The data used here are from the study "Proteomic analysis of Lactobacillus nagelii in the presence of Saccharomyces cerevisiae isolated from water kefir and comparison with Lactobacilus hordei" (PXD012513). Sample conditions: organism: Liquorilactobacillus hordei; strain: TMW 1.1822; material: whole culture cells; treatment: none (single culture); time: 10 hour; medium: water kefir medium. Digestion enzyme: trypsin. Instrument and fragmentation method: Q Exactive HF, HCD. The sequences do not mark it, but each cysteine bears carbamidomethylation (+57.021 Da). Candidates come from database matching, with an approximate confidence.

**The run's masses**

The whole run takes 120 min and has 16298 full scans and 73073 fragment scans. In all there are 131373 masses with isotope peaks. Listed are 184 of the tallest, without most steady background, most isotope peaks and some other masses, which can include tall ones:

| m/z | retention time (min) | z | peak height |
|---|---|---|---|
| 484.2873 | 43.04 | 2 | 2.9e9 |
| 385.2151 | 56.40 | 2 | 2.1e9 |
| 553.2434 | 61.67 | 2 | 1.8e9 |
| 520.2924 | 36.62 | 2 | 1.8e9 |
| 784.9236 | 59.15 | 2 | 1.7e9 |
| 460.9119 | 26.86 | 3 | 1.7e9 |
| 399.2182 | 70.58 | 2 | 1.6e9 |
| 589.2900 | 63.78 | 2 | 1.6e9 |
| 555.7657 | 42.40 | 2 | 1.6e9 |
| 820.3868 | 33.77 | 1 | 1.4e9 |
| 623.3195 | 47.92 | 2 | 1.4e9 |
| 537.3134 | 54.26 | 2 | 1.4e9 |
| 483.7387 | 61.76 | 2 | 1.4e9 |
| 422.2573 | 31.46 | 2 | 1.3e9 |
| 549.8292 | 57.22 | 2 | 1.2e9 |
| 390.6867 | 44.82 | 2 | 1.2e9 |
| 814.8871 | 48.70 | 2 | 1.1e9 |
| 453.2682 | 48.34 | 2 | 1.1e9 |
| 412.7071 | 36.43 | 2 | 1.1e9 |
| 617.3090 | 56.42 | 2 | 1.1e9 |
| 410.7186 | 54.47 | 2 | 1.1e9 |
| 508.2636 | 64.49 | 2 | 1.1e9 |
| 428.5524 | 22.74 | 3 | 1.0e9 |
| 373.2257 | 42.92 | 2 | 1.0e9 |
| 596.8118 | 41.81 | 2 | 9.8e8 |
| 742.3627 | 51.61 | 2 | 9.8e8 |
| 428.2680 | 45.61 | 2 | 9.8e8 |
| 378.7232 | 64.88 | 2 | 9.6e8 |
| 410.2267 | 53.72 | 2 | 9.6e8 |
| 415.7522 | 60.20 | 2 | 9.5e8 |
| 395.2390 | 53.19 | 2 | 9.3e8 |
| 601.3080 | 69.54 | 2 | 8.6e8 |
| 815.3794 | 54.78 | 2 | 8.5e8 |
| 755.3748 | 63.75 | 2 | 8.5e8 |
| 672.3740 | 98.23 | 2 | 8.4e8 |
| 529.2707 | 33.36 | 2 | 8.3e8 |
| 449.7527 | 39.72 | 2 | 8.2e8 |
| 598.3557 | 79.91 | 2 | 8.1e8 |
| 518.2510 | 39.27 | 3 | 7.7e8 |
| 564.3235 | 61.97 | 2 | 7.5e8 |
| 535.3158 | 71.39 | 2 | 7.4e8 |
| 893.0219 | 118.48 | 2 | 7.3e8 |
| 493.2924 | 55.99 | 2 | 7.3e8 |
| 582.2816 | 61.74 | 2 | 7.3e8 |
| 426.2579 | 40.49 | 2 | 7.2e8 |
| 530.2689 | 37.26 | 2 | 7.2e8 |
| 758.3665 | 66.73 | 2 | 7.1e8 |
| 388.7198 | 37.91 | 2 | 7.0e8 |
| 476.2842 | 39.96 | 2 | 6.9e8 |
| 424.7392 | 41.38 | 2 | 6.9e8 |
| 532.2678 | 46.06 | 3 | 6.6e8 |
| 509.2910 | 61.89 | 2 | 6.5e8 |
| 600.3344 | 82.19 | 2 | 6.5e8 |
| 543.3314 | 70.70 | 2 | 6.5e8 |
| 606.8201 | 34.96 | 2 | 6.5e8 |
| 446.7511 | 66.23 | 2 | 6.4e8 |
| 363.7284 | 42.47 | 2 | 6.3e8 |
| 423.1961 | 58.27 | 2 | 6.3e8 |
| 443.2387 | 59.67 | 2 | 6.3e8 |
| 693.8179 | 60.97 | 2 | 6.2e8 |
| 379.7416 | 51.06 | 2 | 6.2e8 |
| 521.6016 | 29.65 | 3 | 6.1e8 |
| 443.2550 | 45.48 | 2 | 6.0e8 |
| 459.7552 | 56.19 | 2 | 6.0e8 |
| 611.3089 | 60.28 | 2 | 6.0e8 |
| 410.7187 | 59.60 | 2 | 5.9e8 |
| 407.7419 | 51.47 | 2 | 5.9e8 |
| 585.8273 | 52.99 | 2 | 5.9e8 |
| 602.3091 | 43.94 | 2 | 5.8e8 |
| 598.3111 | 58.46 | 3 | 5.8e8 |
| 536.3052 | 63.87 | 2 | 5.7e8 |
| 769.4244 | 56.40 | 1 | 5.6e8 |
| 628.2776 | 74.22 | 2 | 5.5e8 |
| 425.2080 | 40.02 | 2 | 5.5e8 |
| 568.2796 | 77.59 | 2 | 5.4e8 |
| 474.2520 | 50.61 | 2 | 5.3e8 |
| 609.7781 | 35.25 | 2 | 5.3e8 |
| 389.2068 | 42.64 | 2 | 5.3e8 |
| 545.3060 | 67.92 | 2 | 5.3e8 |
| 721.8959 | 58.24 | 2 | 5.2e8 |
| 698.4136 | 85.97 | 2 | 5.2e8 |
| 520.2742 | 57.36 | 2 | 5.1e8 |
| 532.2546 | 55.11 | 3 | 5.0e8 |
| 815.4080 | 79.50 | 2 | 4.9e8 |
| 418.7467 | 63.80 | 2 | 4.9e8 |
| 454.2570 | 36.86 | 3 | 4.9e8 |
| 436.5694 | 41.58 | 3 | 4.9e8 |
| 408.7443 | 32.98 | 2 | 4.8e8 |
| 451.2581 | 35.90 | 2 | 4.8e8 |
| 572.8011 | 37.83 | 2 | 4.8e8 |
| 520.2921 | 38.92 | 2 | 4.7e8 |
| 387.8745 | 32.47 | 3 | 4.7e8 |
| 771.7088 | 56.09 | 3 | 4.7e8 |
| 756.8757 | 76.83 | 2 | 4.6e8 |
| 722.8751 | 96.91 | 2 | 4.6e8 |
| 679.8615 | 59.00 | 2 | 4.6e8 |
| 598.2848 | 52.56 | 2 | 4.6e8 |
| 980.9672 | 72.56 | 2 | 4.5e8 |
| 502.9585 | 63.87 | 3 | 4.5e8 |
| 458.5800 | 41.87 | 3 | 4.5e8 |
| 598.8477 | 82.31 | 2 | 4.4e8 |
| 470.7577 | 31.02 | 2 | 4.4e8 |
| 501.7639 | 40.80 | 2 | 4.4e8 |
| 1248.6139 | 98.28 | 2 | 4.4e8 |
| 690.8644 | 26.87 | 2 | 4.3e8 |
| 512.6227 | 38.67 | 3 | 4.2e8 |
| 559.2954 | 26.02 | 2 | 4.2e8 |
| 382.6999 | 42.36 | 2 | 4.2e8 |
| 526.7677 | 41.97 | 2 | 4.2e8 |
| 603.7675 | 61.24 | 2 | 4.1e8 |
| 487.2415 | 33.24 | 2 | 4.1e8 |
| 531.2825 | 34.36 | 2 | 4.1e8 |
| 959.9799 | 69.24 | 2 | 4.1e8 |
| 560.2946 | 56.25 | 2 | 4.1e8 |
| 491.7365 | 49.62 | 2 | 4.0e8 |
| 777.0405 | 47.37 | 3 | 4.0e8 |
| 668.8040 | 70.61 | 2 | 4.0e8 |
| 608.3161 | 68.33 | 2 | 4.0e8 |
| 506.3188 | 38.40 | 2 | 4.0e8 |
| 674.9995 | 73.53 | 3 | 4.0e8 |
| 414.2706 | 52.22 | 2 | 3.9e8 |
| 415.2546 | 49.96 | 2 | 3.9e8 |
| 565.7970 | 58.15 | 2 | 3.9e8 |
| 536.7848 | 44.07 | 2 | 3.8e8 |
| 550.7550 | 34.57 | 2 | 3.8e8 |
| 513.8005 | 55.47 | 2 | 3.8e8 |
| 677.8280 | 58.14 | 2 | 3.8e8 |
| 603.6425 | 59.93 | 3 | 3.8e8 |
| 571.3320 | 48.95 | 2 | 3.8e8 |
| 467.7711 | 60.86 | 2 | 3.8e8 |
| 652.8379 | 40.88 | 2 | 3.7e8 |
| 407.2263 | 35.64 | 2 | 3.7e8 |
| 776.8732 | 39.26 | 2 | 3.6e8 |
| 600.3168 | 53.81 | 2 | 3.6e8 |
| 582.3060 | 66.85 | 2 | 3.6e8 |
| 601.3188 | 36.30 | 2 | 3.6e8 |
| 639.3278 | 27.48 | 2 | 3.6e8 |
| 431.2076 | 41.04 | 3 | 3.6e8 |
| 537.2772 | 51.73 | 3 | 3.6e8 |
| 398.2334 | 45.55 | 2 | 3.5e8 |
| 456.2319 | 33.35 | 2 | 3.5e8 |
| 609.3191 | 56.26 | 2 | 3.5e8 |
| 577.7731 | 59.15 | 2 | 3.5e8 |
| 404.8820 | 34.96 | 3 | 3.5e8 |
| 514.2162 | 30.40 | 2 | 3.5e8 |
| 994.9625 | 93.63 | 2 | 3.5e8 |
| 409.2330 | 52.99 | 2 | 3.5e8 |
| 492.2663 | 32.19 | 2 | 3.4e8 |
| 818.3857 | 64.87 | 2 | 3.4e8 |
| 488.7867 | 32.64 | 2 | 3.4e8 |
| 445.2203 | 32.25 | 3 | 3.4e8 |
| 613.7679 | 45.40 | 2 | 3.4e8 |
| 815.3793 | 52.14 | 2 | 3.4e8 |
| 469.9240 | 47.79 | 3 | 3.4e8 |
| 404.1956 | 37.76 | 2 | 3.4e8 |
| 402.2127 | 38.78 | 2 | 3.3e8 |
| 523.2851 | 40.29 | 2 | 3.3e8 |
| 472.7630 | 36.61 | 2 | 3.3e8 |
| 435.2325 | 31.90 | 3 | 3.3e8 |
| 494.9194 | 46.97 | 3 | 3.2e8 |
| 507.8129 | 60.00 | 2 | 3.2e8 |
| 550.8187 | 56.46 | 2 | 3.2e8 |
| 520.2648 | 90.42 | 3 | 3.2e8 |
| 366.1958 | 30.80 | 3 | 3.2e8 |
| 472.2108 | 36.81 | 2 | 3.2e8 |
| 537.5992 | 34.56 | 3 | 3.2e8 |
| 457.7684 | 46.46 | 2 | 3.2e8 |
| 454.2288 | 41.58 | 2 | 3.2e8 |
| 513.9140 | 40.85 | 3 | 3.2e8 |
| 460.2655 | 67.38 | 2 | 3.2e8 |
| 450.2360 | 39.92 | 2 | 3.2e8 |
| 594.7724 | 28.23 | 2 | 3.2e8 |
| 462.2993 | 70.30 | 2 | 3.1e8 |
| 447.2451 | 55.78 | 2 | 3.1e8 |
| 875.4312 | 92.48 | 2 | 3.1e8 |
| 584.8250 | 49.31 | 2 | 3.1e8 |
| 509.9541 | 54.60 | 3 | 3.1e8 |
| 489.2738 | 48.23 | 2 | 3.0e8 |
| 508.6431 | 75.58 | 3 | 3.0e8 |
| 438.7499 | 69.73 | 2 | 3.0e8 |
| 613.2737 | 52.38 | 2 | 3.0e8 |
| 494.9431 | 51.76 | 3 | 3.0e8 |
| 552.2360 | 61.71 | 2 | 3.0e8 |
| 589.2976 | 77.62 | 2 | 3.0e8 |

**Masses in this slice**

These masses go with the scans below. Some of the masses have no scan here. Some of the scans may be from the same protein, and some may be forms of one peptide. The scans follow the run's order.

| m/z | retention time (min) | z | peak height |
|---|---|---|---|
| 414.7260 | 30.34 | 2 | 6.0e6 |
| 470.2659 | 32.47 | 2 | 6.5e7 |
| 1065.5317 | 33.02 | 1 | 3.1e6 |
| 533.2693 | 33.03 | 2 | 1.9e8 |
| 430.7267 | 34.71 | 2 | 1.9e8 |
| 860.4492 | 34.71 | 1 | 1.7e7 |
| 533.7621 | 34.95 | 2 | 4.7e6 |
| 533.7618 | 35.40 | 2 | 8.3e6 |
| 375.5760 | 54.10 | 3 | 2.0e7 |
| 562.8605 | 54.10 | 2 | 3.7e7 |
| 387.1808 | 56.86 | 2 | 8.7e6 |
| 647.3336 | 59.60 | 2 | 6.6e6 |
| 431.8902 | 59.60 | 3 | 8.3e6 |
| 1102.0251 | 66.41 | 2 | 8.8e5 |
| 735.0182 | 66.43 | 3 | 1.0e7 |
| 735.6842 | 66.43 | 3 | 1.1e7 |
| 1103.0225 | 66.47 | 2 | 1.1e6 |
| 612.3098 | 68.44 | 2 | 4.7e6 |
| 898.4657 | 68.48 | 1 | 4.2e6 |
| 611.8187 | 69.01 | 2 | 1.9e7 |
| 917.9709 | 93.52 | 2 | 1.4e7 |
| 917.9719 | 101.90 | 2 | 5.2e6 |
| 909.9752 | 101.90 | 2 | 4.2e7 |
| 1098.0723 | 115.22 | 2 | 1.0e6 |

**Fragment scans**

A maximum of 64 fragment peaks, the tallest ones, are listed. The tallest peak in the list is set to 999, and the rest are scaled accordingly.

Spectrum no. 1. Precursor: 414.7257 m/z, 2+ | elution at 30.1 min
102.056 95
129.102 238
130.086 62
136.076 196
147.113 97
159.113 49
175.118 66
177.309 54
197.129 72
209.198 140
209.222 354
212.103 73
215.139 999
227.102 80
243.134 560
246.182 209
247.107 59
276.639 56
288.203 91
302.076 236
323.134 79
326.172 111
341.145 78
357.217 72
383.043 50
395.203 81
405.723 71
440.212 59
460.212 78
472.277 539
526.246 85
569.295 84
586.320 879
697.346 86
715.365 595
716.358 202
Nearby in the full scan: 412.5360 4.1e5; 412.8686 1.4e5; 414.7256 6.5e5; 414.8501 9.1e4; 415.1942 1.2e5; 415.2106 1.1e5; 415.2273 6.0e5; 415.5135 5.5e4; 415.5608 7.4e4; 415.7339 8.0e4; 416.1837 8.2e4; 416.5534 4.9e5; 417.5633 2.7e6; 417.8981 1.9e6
Fragment matches: 102.056 immonium E | 129.102 y1-H2O | 130.086 y1-NH3 | 147.113 y1 | 212.103 NP internal | 215.139 a2 | 227.102 PE internal | 243.134 b2 | 246.182 y2 | 323.134 ENP-H2O internal | 326.172 PEV internal | 341.145 ENP internal | 357.217 y3-H2O | 405.723 parent-H2O++ | 440.212 NPEV internal | 472.277 y4 | 569.295 y5-NH3 | 586.320 y5 | 715.365 y6
Best hit: LENPEVK (prob. 99%)
Source protein: FAD-dependent oxidoreductase (BSQ49_09185, A0A3S6QVU3, Liquorilactobacillus hordei)

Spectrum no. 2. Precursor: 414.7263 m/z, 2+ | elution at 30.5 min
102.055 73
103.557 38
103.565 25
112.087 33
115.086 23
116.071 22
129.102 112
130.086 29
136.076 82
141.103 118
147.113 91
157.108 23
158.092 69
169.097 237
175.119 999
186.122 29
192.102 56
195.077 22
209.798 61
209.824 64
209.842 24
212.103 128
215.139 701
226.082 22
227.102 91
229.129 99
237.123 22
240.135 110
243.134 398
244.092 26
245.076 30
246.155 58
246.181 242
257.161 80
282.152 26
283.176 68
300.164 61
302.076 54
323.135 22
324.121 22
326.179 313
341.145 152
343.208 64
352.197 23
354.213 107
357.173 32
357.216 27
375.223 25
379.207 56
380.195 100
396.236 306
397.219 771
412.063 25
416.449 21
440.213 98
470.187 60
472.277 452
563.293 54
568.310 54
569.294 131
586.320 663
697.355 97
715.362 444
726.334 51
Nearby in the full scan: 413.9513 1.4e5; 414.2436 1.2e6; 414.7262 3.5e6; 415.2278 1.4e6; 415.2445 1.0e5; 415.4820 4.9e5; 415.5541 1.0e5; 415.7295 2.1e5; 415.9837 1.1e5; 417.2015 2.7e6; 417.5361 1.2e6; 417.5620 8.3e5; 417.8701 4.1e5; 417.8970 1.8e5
The same precursor as scan 1 and at about the same time. The peaks in common include scan 1's b2, y1, y2, y4, y5 and y6.
Fragment matches: 102.055 immonium E | 129.102 y1-H2O | 130.086 y1-NH3 | 147.113 y1 | 215.139 a2 | 243.134 b2 | 246.181 y2 | 323.135 ENP-H2O internal | 341.145 ENP internal | 357.173 b3 | 357.216 y3-H2O | 375.223 y3 | 440.213 NPEV internal | 470.187 ENPE internal | 472.277 y4 | 568.310 y5-H2O | 569.294 y5-NH3 | 586.320 y5 | 697.355 y6-H2O | 715.362 y6
Best hit: LENPEVK (prob. 99%)
Source protein: FAD-dependent oxidoreductase (BSQ49_09185, A0A3S6QVU3, Liquorilactobacillus hordei)

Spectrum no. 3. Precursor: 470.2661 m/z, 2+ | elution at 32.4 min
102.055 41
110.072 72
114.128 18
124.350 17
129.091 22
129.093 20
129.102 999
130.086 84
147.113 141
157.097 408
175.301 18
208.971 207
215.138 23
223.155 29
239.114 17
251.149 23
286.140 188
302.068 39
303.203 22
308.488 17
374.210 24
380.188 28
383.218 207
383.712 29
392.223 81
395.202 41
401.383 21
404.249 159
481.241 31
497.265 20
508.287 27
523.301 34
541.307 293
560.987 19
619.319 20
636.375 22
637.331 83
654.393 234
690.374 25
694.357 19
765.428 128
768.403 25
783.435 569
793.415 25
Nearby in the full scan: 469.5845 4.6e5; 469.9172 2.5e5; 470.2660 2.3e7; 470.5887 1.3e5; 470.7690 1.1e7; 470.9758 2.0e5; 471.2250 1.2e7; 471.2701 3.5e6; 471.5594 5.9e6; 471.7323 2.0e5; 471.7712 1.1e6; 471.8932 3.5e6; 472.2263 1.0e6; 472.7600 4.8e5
Fragment matches: 102.055 immonium E | 110.072 immonium H | 129.102 a2 | 130.086 y1-NH3 | 147.113 y1 | 157.097 b2 | 223.155 IH-CO internal | 239.114 HT internal | 251.149 IH internal | 286.140 b3 | 303.203 y3 | 383.218 y7-H2O++ | 383.712 y7-NH3++ | 392.223 y7++ | 395.202 HTGV internal | 404.249 y4 | 481.241 EIHT internal | 523.301 y5-H2O | 541.307 y5 | 619.319 b6-H2O | 637.331 b6 | 654.393 y6 | 694.357 b7 | 765.428 y7-H2O | 783.435 y7 | 793.415 b8
Best hit: GVEIHTGVK (prob. 99%)
Source protein: FAD-dependent oxidoreductase (BSQ49_09185, A0A3S6QVU3, Liquorilactobacillus hordei)

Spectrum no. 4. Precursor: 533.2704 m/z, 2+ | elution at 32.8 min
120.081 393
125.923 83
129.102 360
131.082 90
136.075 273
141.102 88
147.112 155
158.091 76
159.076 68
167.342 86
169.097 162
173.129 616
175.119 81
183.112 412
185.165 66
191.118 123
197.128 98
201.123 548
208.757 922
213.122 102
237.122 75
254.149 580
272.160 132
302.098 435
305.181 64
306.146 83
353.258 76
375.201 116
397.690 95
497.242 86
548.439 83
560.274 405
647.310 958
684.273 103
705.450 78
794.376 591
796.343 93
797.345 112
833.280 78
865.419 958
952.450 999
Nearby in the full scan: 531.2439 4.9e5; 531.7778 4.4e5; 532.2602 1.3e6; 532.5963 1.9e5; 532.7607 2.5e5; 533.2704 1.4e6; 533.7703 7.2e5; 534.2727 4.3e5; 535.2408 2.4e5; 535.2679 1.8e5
Fragment matches: 120.081 immonium F | 129.102 y1-H2O | 131.082 SA-CO internal | 147.112 y1 | 159.076 SA internal | 173.129 a2 | 183.112 b2-H2O | 201.123 b2 | 254.149 b3-H2O | 272.160 b3 | 306.146 SAF internal | 375.201 y3 | 397.690 y7++ | 560.274 y5 | 647.310 y6 | 794.376 y7 | 865.419 y8 | 952.450 y9
Best hit: ISAFSGQNNK (prob. 99%)
Source protein: FAD-dependent oxidoreductase (BSQ49_09185, A0A3S6QVU3, Liquorilactobacillus hordei)

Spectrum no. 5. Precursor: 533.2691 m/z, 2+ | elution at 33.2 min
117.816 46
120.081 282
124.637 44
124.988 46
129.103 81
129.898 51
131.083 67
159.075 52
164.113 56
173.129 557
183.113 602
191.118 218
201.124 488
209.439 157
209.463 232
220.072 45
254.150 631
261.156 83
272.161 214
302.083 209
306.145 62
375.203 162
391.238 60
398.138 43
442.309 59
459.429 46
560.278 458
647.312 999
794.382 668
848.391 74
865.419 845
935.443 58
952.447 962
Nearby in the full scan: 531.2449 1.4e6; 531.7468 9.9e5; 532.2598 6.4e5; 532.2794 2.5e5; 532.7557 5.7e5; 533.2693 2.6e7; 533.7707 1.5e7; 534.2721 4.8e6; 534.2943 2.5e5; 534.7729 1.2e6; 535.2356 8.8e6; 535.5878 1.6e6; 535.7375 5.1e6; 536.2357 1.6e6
The same precursor as scan 4 and at about the same time. Shared peaks include scan 4's b2, b3, y3, y5, y6, y7, y8 and y9.
Fragment matches: 120.081 immonium F | 129.103 y1-H2O | 131.083 SA-CO internal | 159.075 SA internal | 173.129 a2 | 183.113 b2-H2O | 201.124 b2 | 254.150 b3-H2O | 261.156 y2 | 272.161 b3 | 306.145 SAF internal | 375.203 y3 | 560.278 y5 | 647.312 y6 | 794.382 y7 | 848.391 y8-NH3 | 865.419 y8 | 952.447 y9
Best hit: ISAFSGQNNK (prob. 99%)
Source protein: FAD-dependent oxidoreductase (BSQ49_09185, A0A3S6QVU3, Liquorilactobacillus hordei)

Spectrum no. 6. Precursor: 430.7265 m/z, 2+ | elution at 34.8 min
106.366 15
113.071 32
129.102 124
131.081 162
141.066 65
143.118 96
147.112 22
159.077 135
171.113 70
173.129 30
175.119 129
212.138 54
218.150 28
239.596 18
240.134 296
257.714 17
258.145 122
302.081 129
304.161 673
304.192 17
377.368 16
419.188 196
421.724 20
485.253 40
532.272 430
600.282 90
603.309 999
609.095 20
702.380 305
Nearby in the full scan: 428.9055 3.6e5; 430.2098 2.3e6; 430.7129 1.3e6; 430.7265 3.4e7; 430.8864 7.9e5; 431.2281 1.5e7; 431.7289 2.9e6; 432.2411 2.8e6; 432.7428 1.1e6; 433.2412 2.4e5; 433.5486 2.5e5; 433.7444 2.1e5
Fragment matches: 131.081 a2 | 141.066 b2-H2O | 143.118 VA-CO internal | 159.077 b2 | 171.113 VA internal | 175.119 y1 | 240.134 b3-H2O | 258.145 b3 | 304.161 y2 | 419.188 y3 | 421.724 parent-H2O++ | 532.272 y4 | 603.309 y5 | 702.380 y6
Best hit: GTVALDER (prob. 99%)
Source protein: FAD-dependent oxidoreductase (BSQ49_09185, A0A3S6QVU3, Liquorilactobacillus hordei)

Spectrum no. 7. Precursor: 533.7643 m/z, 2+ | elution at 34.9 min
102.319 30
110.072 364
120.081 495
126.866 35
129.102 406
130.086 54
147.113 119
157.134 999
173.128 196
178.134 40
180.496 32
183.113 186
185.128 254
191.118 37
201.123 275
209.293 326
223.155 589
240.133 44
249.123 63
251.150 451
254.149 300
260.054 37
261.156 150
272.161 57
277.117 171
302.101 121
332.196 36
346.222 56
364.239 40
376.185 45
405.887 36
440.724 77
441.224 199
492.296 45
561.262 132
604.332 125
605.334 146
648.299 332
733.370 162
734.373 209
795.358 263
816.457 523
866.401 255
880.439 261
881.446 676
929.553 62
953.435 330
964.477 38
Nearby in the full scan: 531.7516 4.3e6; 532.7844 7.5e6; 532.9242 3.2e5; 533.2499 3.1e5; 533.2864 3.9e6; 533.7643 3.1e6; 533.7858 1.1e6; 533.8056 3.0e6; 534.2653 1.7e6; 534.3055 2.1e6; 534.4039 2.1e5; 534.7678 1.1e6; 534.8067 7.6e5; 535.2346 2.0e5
Compared with scan 4, the neutral mass is about 0.99 Da heavier. Shared peaks include that scan's b2, b3 and y1. Moved by the same mass: that scan's y3 to 376.185, y5 to 561.262, y6 to 648.299, y7 to 795.358, y8 to 866.401.
Fragment matches: 120.081 immonium F | 129.102 y1-H2O | 130.086 y1-NH3 | 147.113 y1 | 173.128 a2 | 183.113 b2-H2O | 201.123 b2 | 254.149 b3-H2O | 261.156 y2 | 272.161 b3 | 376.185 y3 | 561.262 y5 | 648.299 y6 | 795.358 y7 | 866.401 y8 | 953.435 y9
Best hit: ISAFSGQN[Deamidated]NK (prob. 95%)
Source protein: FAD-dependent oxidoreductase (BSQ49_09185, A0A3S6QVU3, Liquorilactobacillus hordei)

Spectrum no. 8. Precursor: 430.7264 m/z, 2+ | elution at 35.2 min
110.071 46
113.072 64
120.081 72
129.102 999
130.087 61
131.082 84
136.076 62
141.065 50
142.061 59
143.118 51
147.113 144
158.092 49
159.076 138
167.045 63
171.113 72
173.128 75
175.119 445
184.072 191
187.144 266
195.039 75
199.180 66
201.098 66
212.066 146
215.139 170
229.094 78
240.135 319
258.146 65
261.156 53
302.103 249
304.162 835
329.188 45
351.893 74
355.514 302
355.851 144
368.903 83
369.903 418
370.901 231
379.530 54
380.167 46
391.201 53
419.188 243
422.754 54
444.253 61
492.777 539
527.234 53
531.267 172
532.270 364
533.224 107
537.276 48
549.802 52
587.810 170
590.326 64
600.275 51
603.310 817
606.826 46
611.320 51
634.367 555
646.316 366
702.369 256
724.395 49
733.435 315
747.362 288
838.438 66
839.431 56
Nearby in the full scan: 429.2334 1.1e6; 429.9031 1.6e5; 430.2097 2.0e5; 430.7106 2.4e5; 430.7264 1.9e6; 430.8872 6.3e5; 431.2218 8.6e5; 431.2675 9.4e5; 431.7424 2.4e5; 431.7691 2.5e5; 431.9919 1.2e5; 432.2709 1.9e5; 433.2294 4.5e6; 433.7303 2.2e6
Same precursor as scan 6 and at about the same time. The peaks in common include that scan's b2, b3, y1, y2, y3, y4 and y5.
Fragment matches: 131.082 a2 | 141.065 b2-H2O | 158.092 y1-NH3 | 159.076 b2 | 175.119 y1 | 240.135 b3-H2O | 258.146 b3 | 304.162 y2 | 419.188 y3 | 532.270 y4 | 603.310 y5
Best hit: GTVALDER (prob. 99%)
Source protein: FAD-dependent oxidoreductase (BSQ49_09185, A0A3S6QVU3, Liquorilactobacillus hordei)

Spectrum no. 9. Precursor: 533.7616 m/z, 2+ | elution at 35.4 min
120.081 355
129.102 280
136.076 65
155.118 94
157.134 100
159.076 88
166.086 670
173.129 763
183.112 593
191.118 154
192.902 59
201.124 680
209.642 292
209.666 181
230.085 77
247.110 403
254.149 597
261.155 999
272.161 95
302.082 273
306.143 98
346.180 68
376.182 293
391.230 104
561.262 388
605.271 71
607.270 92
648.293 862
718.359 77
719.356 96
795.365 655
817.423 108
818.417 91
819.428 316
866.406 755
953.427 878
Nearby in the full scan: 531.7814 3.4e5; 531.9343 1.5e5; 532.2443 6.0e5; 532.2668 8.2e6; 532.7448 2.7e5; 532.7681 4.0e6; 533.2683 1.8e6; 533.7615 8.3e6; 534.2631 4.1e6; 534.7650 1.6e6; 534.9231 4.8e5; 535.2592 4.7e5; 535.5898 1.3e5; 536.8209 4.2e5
Same precursor as scan 7. The peaks in common include scan 7's b3, y2, y3, y5, y6, y7, y8 and y9.
Fragment matches: 120.081 immonium F | 129.102 y1-H2O | 159.076 SA internal | 173.129 a2 | 183.112 b2-H2O | 201.124 b2 | 254.149 b3-H2O | 261.155 y2 | 272.161 b3 | 306.143 SAF internal | 376.182 y3 | 561.262 y5 | 648.293 y6 | 795.365 y7 | 866.406 y8 | 953.427 y9
Best hit: ISAFSGQN[Deamidated]NK (prob. 95%)
Source protein: FAD-dependent oxidoreductase (BSQ49_09185, A0A3S6QVU3, Liquorilactobacillus hordei)

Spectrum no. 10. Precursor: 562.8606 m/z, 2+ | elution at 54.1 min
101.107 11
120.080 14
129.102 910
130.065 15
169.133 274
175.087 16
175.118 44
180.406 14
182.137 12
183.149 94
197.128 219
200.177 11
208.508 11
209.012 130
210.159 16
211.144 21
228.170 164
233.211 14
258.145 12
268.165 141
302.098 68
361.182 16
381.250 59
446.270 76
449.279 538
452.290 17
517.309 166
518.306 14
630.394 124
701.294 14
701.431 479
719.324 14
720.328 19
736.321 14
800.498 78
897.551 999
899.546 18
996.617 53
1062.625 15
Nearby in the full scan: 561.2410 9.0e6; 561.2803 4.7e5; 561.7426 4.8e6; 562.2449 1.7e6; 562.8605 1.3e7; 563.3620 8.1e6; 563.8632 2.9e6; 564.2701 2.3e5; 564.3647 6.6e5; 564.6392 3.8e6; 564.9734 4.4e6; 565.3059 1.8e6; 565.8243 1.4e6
Fragment matches: 101.107 a1 | 169.133 VP-CO internal | 175.118 y1 | 197.128 VP internal | 200.177 a2 | 210.159 b2-H2O | 211.144 b2-NH3 | 228.170 b2 | 268.165 PVA internal | 381.250 PVAL internal | 446.270 y4 | 449.279 y9++ | 452.290 PVALA internal | 517.309 y5 | 630.394 y6 | 701.431 y7 | 800.498 y8 | 897.551 y9 | 996.617 y10
Best hit: KVPVALATVAR (prob. 99%)
Source protein: FAD-dependent oxidoreductase (BSQ49_09185, A0A3S6QVU3, Liquorilactobacillus hordei)

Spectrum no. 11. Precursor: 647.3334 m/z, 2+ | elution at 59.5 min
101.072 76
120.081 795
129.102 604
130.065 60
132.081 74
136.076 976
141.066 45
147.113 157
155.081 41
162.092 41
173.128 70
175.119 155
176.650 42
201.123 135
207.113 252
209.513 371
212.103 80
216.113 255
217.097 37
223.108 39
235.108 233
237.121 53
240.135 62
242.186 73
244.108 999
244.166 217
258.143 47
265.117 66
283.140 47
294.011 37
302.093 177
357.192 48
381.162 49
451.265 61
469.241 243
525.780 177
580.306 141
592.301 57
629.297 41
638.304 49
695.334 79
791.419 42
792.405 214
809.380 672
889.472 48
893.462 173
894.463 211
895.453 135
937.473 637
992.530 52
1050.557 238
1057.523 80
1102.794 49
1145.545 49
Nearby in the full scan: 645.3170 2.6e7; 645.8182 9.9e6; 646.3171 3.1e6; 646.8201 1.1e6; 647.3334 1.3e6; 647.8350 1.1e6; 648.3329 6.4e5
Fragment matches: 136.076 immonium Y | 175.119 y1 | 216.113 a2 | 242.186 IK internal | 244.108 b2 | 357.192 b3 | 451.265 y3 | 469.241 y7++ | 525.780 y8++ | 580.306 y4 | 695.334 y5 | 809.380 y6 | 937.473 y7 | 1050.557 y8
Best hit: GWIKNDEYLR (prob. 99%)
Source protein: FAD-dependent oxidoreductase (BSQ49_09185, A0A3S6QVU3, Liquorilactobacillus hordei)

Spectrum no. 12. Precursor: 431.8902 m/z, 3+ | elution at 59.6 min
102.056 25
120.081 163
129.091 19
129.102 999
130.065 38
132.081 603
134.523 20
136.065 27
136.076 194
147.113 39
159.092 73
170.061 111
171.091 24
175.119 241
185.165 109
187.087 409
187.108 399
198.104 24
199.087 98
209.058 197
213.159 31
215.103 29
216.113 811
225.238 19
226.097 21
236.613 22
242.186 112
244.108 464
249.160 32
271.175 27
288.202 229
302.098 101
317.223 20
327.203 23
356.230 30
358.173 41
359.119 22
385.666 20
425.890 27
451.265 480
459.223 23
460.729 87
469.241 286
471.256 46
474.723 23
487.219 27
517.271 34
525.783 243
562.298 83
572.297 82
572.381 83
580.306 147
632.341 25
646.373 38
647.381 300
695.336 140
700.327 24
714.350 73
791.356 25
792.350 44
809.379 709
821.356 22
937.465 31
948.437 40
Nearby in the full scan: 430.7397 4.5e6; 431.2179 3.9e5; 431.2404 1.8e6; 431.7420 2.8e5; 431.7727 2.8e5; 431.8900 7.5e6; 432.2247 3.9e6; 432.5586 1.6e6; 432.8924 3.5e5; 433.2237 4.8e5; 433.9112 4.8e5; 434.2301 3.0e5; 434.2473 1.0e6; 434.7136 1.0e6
The same neutral mass as scan 11, at another charge and at about the same time. Shared peaks include scan 11's y1, y3, y4, y5, y6, y7, y7++ and y8++.
Fragment matches: 102.056 immonium E | 136.076 immonium Y | 159.092 immonium W | 175.119 y1 | 216.113 a2 | 226.097 b2-H2O | 242.186 IK internal | 244.108 b2 | 271.175 y2-NH3 | 288.202 y2 | 356.230 IKN internal | 358.173 KND internal | 359.119 NDE internal | 425.890 parent-H2O+++ | 451.265 y3 | 460.729 y7-NH3++ | 469.241 y7++ | 471.256 IKND internal | 517.271 y8-NH3++ | 525.783 y8++ | 562.298 y4-H2O | 580.306 y4 | 695.336 y5 | 714.350 b6 | 792.350 y6-NH3 | 809.379 y6 | 937.465 y7
Best hit: GWIKNDEYLR (prob. 99%)
Source protein: FAD-dependent oxidoreductase (BSQ49_09185, A0A3S6QVU3, Liquorilactobacillus hordei)

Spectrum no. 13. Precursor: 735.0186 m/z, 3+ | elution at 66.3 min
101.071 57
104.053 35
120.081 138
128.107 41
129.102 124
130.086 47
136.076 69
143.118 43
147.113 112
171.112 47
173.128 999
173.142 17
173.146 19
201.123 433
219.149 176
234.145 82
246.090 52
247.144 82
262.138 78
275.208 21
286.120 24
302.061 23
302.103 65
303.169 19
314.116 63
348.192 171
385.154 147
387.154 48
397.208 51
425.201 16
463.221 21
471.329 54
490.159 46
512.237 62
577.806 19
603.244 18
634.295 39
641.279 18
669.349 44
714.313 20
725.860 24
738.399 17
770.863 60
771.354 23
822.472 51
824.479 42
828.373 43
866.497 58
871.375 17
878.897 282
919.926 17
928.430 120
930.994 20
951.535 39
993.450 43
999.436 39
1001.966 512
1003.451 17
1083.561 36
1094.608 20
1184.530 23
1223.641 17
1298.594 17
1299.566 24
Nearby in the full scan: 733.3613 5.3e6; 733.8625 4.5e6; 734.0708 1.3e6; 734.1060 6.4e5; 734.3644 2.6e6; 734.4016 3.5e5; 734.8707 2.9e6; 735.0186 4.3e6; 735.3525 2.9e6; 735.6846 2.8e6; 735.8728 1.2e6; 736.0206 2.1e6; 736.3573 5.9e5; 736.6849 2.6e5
Fragment matches: 101.071 immonium Q | 120.081 immonium F | 129.102 y1-H2O | 130.086 y1-NH3 | 136.076 immonium Y | 147.113 y1 | 173.128 a2 | 201.123 b2 | 219.149 VF-CO internal | 247.144 VF internal | 262.138 y2 | 348.192 b3 | 425.201 y3 | 463.221 FVTD internal | 512.237 y4 | 641.279 y5 | 714.313 y12++ | 770.863 y13++ | 828.373 y14++ | 871.375 y7 | 878.897 y15++ | 919.926 y16-NH3++ | 928.430 y16++ | 993.450 y17-NH3++ | 999.436 y8 | 1001.966 y17++ | 1184.530 y10 | 1298.594 y11
Best hit: TVFVTDLENGKQTEESYDK (prob. 99%)
Source protein: FAD-dependent oxidoreductase (BSQ49_09185, A0A3S6QVU3, Liquorilactobacillus hordei)

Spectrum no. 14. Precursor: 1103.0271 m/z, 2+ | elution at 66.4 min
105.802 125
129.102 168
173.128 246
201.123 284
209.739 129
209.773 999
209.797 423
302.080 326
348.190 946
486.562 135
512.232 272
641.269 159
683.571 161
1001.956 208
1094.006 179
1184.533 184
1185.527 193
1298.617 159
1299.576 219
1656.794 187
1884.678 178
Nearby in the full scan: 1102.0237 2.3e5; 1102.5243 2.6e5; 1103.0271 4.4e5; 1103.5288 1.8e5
Fragment matches: 129.102 y1-H2O | 173.128 a2 | 201.123 b2 | 348.190 b3 | 512.232 y4 | 641.269 y5 | 1001.956 y17++ | 1184.533 y10 | 1185.527 y10 13C
Best hit: TVFVTDLENGKQTEESYDK via the M+2 peak (prob. 85%); else other (prob. 15%)
Source protein: FAD-dependent oxidoreductase (BSQ49_09185, A0A3S6QVU3, Liquorilactobacillus hordei)

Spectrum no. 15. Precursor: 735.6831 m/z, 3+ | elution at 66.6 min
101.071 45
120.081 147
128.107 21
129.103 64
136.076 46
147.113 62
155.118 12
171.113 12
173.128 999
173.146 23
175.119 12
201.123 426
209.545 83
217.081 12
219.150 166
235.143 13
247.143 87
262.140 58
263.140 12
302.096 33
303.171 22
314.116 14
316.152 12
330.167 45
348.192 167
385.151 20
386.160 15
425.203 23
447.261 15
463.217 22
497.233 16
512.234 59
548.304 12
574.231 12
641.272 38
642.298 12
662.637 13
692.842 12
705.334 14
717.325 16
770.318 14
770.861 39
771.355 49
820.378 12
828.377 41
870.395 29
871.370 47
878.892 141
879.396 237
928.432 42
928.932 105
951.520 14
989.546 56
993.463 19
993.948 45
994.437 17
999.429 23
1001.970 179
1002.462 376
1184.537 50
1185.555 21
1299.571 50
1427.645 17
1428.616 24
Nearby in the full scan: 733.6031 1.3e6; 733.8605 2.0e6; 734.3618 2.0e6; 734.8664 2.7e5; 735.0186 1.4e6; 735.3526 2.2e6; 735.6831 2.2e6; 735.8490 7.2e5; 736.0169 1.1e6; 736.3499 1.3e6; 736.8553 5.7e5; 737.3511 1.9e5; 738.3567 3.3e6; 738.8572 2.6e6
Fragment matches: 101.071 immonium Q | 120.081 immonium F | 129.103 y1-H2O | 136.076 immonium Y | 147.113 y1 | 173.128 a2 | 201.123 b2 | 217.081 TD internal | 219.150 VF-CO internal | 247.143 VF internal | 262.140 y2 | 302.096 EN[Deamidated]G internal | 316.152 VTD internal | 330.167 TDL internal | 348.192 b3 | 425.203 y3 | 447.261 b4 | 463.217 FVTD internal | 512.234 y4 | 548.304 b5 | 641.272 y5 | 770.318 y6 | 771.355 y13++ | 870.395 y15-H2O++ | 871.370 y7 | 879.396 y15++ | 928.932 y16++ | 993.463 y17-H2O++ | 993.948 y17-NH3++ | 999.429 y8 | 1002.462 y17++ | 1184.537 y10 | 1299.571 y11 | 1428.616 y12
Best hit: TVFVTDLEN[Deamidated]GKQTEESYDK via the M+1 peak (prob. 85%); else other (prob. 15%)
Source protein: FAD-dependent oxidoreductase (BSQ49_09185, A0A3S6QVU3, Liquorilactobacillus hordei)

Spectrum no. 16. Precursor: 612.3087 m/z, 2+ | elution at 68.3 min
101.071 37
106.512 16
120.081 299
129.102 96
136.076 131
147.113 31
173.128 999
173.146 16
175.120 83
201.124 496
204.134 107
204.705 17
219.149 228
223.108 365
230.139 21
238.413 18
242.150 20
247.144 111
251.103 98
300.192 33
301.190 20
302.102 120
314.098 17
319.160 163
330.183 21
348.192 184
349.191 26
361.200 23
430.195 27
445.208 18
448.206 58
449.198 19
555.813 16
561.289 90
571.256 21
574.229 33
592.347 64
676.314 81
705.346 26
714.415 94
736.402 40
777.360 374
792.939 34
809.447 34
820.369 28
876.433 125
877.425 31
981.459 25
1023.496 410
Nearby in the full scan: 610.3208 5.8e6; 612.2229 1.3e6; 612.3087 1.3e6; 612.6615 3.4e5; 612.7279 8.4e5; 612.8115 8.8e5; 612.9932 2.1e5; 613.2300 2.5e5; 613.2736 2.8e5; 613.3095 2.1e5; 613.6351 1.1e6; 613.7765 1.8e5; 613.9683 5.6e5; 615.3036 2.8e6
Against scan 13, the neutral mass is about 979.43 Da lighter. The peaks in common include scan 13's b2, b3 and y1. Moved by the same mass: scan 13's y11 to 319.160 (y3 here).
Fragment matches: 120.081 immonium F | 129.102 y1-H2O | 147.113 y1 | 173.128 a2 | 201.124 b2 | 204.134 y2 | 219.149 VF-CO internal | 247.144 VF internal | 319.160 y3 | 330.183 b3-H2O | 348.192 b3 | 430.195 y4-H2O | 448.206 y4 | 561.289 y5 | 676.314 y6 | 777.360 y7 | 876.433 y8 | 1023.496 y9
Best hit: TVFVTDLEN[Deamidated]GK (prob. 99%)
Source protein: FAD-dependent oxidoreductase (BSQ49_09185, A0A3S6QVU3, Liquorilactobacillus hordei)

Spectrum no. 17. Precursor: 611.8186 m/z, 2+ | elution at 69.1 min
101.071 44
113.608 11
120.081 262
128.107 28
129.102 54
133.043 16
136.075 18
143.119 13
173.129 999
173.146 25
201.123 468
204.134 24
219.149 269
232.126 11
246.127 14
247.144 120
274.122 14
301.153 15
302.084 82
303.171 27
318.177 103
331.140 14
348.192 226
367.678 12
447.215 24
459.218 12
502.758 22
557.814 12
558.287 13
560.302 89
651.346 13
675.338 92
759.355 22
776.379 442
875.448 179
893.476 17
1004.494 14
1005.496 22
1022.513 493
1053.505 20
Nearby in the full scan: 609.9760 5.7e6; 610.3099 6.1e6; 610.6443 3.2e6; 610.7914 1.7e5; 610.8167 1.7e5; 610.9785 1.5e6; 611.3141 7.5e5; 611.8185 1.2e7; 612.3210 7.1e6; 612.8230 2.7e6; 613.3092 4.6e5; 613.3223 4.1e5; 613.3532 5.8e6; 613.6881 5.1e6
Compared with scan 16, the neutral mass is about 0.98 Da lighter. The peaks in common include scan 16's b2, b3 and y2. Shifted by that mass: that scan's y3 to 318.177, y5 to 560.302, y6 to 675.338, y7 to 776.379, y8 to 875.448.
Fragment matches: 120.081 immonium F | 129.102 y1-H2O | 173.129 a2 | 201.123 b2 | 204.134 y2 | 219.149 VF-CO internal | 247.144 VF internal | 301.153 y3-NH3 | 318.177 y3 | 348.192 b3 | 502.758 y9-H2O++ | 560.302 y5 | 675.338 y6 | 759.355 y7-NH3 | 776.379 y7 | 875.448 y8 | 1005.496 y9-NH3 | 1022.513 y9
Best hit: TVFVTDLENGK (prob. 99%)
Source protein: FAD-dependent oxidoreductase (BSQ49_09185, A0A3S6QVU3, Liquorilactobacillus hordei)

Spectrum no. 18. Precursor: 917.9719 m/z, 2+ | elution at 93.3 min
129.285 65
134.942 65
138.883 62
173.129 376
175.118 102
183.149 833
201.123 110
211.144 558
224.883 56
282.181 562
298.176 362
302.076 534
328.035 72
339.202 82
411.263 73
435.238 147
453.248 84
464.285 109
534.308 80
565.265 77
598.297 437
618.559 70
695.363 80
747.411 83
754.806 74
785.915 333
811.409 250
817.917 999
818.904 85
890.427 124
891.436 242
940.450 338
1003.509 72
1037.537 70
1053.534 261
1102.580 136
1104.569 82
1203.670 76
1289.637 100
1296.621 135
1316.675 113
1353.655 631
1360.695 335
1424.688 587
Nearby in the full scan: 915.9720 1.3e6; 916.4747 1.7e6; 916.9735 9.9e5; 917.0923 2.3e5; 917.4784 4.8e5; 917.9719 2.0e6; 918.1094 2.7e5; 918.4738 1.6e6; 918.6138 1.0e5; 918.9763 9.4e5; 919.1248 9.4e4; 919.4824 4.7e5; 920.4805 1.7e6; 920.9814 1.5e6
Fragment matches: 173.129 a2 | 175.118 y1 | 183.149 LP-CO internal | 201.123 b2 | 211.144 LP internal | 282.181 PIA internal | 298.176 b3 | 339.202 PIAG internal | 411.263 b4 | 435.238 y3 | 453.248 PIAGN internal | 464.285 b5-H2O | 598.297 y4 | 747.411 y6-CH4SO | 785.915 y14-CH4SO++ | 811.409 y6 | 817.917 y14++ | 940.450 y7 | 1053.534 y8 | 1296.621 y10 | 1353.655 y11 | 1424.688 y12
Best hit: SLPIAGNELENVYLM[Oxidation]R (prob. 99%)
Source protein: FAD-dependent oxidoreductase (BSQ49_09185, A0A3S6QVU3, Liquorilactobacillus hordei)

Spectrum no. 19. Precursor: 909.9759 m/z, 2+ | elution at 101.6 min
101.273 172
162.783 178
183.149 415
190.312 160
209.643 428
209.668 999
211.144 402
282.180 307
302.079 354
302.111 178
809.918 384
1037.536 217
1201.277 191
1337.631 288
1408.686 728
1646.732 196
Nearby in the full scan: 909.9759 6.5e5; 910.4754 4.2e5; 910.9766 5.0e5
Relative to scan 18, the neutral mass is about 15.99 Da lighter. Shifted by that mass, divided by the ion's charge: scan 18's y8 to 1037.536, y12 to 1408.686, y14++ to 809.918.
Fragment matches: 282.180 PIA internal | 809.918 y14++ | 1037.536 y8 | 1337.631 y11 | 1408.686 y12
Best hit: SLPIAGNELENVYLMR (prob. 90%)
Source protein: FAD-dependent oxidoreductase (BSQ49_09185, A0A3S6QVU3, Liquorilactobacillus hordei)

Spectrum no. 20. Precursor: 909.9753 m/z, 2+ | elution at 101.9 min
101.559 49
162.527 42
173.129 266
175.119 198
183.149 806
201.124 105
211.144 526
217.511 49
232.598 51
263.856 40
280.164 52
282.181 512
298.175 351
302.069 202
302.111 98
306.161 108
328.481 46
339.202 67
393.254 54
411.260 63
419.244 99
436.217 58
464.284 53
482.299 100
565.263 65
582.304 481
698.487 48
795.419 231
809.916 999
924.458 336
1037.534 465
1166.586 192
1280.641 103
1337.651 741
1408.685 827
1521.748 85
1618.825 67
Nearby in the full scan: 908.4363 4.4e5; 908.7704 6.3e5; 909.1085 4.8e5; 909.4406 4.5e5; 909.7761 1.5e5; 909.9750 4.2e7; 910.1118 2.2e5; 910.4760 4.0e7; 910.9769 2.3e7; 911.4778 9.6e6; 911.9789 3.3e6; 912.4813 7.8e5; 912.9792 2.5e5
Same precursor as scan 19 and at about the same time. Shared peaks include that scan's y8, y11, y12 and y14++.
Fragment matches: 173.129 a2 | 175.119 y1 | 183.149 LP-CO internal | 201.124 b2 | 211.144 LP internal | 280.164 b3-H2O | 282.181 PIA internal | 298.175 b3 | 306.161 y2 | 339.202 PIAG internal | 393.254 b4-H2O | 411.260 b4 | 419.244 y3 | 464.284 b5-H2O | 482.299 b5 | 582.304 y4 | 795.419 y6 | 809.916 y14++ | 924.458 y7 | 1037.534 y8 | 1166.586 y9 | 1280.641 y10 | 1337.651 y11 | 1408.685 y12 | 1521.748 y13 | 1618.825 y14
Best hit: SLPIAGNELENVYLMR (prob. 99%)
Source protein: FAD-dependent oxidoreductase (BSQ49_09185, A0A3S6QVU3, Liquorilactobacillus hordei)

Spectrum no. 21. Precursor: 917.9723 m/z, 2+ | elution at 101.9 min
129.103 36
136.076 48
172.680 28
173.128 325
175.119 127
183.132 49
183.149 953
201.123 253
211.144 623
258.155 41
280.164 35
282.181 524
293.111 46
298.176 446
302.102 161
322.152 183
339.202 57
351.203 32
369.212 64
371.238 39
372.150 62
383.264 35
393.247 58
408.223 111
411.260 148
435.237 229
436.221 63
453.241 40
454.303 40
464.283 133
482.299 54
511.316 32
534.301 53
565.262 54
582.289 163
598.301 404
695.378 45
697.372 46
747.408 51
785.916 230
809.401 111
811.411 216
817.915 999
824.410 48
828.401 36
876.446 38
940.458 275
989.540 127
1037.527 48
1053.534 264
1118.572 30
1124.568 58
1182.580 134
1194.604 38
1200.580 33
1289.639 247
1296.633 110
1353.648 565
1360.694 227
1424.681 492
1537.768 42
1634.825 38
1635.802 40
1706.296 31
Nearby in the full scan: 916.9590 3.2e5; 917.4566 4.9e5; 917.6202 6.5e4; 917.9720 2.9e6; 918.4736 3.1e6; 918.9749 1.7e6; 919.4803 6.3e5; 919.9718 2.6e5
The same precursor as scan 18, but 9 min later. The peaks in common include that scan's y4, y6, y7, y8, y10, y11, y12 and y14++.
Fragment matches: 136.076 immonium Y | 173.128 a2 | 175.119 y1 | 183.149 LP-CO internal | 201.123 b2 | 211.144 LP internal | 258.155 y2-CH4SO | 280.164 b3-H2O | 282.181 PIA internal | 298.176 b3 | 322.152 y2 | 339.202 PIAG internal | 371.238 y3-CH4SO | 372.150 AGNE internal | 383.264 a4 | 393.247 b4-H2O | 411.260 b4 | 435.237 y3 | 454.303 a5 | 464.283 b5-H2O | 482.299 b5 | 534.301 y4-CH4SO | 582.289 PIAGNE internal | 598.301 y4 | 697.372 y5 | 785.916 y14-CH4SO++ | 809.401 y14-NH3++ | 811.411 y6 | 817.915 y14++ | 940.458 y7 | 989.540 y8-CH4SO | 1053.534 y8 | 1182.580 y9 | 1289.639 y11-CH4SO | 1296.633 y10 | 1353.648 y11 | 1424.681 y12 | 1537.768 y13 | 1634.825 y14
Best hit: SLPIAGNELENVYLM[Oxidation]R (prob. 99%)
Source protein: FAD-dependent oxidoreductase (BSQ49_09185, A0A3S6QVU3, Liquorilactobacillus hordei)

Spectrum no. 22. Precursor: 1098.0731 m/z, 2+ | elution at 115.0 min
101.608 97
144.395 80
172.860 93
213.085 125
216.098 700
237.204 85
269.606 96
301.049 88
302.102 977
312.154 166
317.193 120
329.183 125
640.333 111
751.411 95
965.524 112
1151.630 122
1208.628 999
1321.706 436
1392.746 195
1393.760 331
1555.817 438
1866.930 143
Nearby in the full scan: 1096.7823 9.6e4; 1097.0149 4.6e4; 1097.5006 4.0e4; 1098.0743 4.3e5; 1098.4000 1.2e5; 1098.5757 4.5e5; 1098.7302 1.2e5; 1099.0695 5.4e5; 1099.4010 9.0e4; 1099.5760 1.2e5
Fragment matches: 213.085 PD internal | 216.098 b2 | 312.154 b3-NH3 | 317.193 y3 | 329.183 b3 | 640.333 b6 | 751.411 y7 | 1208.628 y12 | 1321.706 y13 | 1392.746 y14 | 1393.760 y14 13C | 1555.817 y15
Best hit: TNLPDVYAIGDATLAYSIAAR (prob. 90%)
Source protein: FAD-dependent oxidoreductase (BSQ49_09185, A0A3S6QVU3, Liquorilactobacillus hordei)

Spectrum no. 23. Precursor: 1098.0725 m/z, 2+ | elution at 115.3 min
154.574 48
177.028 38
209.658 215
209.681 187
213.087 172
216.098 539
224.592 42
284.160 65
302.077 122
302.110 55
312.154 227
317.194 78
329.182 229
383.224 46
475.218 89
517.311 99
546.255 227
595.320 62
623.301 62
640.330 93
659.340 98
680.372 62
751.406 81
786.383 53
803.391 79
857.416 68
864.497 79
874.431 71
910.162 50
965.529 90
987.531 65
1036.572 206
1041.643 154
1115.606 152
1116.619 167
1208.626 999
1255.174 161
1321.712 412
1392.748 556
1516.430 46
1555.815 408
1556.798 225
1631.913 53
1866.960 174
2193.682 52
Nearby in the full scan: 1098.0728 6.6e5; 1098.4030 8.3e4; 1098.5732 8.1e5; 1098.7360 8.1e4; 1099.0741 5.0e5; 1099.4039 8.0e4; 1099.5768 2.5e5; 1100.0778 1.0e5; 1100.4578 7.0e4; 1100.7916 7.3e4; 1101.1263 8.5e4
The same precursor as scan 22 and at about the same time. The peaks in common include that scan's b3, b6, y3, y7, y12, y13, y14 and y15.
Fragment matches: 213.087 PD internal | 216.098 b2 | 312.154 b3-NH3 | 317.194 y3 | 329.182 b3 | 475.218 PDVY internal | 517.311 y5 | 546.255 PDVYA internal | 623.301 b6-NH3 | 640.330 b6 | 659.340 PDVYAI internal | 680.372 y6 | 751.406 y7 | 803.391 b7 | 864.497 y8 | 874.431 b8 | 1036.572 y10 | 1208.626 y12 | 1321.712 y13 | 1392.748 y14 | 1555.815 y15 | 1866.960 y18
Best hit: TNLPDVYAIGDATLAYSIAAR (prob. 99%)
Source protein: FAD-dependent oxidoreductase (BSQ49_09185, A0A3S6QVU3, Liquorilactobacillus hordei)

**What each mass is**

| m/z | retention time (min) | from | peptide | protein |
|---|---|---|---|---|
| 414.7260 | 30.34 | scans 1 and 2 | LENPEVK | FAD-dependent oxidoreductase (A0A3S6QVU3) |
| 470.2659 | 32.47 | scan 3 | GVEIHTGVK | FAD-dependent oxidoreductase (A0A3S6QVU3) |
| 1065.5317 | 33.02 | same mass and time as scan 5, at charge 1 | ISAFSGQNNK | FAD-dependent oxidoreductase (A0A3S6QVU3) |
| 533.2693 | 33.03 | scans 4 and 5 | ISAFSGQNNK | FAD-dependent oxidoreductase (A0A3S6QVU3) |
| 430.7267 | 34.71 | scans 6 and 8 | GTVALDER | FAD-dependent oxidoreductase (A0A3S6QVU3) |
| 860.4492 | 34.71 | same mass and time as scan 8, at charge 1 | GTVALDER | FAD-dependent oxidoreductase (A0A3S6QVU3) |
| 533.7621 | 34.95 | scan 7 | ISAFSGQN[Deamidated]NK | FAD-dependent oxidoreductase (A0A3S6QVU3) |
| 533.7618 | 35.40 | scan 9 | ISAFSGQN[Deamidated]NK | FAD-dependent oxidoreductase (A0A3S6QVU3) |
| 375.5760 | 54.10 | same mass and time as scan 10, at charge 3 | KVPVALATVAR | FAD-dependent oxidoreductase (A0A3S6QVU3) |
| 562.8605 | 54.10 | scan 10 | KVPVALATVAR | FAD-dependent oxidoreductase (A0A3S6QVU3) |
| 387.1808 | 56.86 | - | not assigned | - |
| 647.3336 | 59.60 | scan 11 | GWIKNDEYLR | FAD-dependent oxidoreductase (A0A3S6QVU3) |
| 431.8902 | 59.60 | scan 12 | GWIKNDEYLR | FAD-dependent oxidoreductase (A0A3S6QVU3) |
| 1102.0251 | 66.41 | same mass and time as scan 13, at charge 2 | TVFVTDLENGKQTEESYDK | FAD-dependent oxidoreductase (A0A3S6QVU3) |
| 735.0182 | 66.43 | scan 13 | TVFVTDLENGKQTEESYDK | FAD-dependent oxidoreductase (A0A3S6QVU3) |
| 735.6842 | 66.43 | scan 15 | TVFVTDLEN[Deamidated]GKQTEESYDK via the M+1 peak | FAD-dependent oxidoreductase (A0A3S6QVU3) |
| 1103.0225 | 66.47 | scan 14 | TVFVTDLENGKQTEESYDK via the M+2 peak | FAD-dependent oxidoreductase (A0A3S6QVU3) |
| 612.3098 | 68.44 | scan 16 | TVFVTDLEN[Deamidated]GK | FAD-dependent oxidoreductase (A0A3S6QVU3) |
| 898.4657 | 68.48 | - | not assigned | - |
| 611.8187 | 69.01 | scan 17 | TVFVTDLENGK | FAD-dependent oxidoreductase (A0A3S6QVU3) |
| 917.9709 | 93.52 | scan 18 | SLPIAGNELENVYLM[Oxidation]R | FAD-dependent oxidoreductase (A0A3S6QVU3) |
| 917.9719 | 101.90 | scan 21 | SLPIAGNELENVYLM[Oxidation]R | FAD-dependent oxidoreductase (A0A3S6QVU3) |
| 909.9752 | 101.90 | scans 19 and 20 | SLPIAGNELENVYLMR | FAD-dependent oxidoreductase (A0A3S6QVU3) |
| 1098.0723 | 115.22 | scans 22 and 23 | TNLPDVYAIGDATLAYSIAAR | FAD-dependent oxidoreductase (A0A3S6QVU3) |

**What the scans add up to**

- Scans 1, 2, 3, 4, 5, 6, 7, 8, 9, 10, 11, 12, 13, 14, 15, 16, 17, 18, 19, 20, 21, 22 and 23: 10 peptides of FAD-dependent oxidoreductase (BSQ49_09185, A0A3S6QVU3, Liquorilactobacillus hordei). These scans cover residues 102-120, 131-146, 158-164, 219-237, 268-306 and 308-318 of its 471 residues.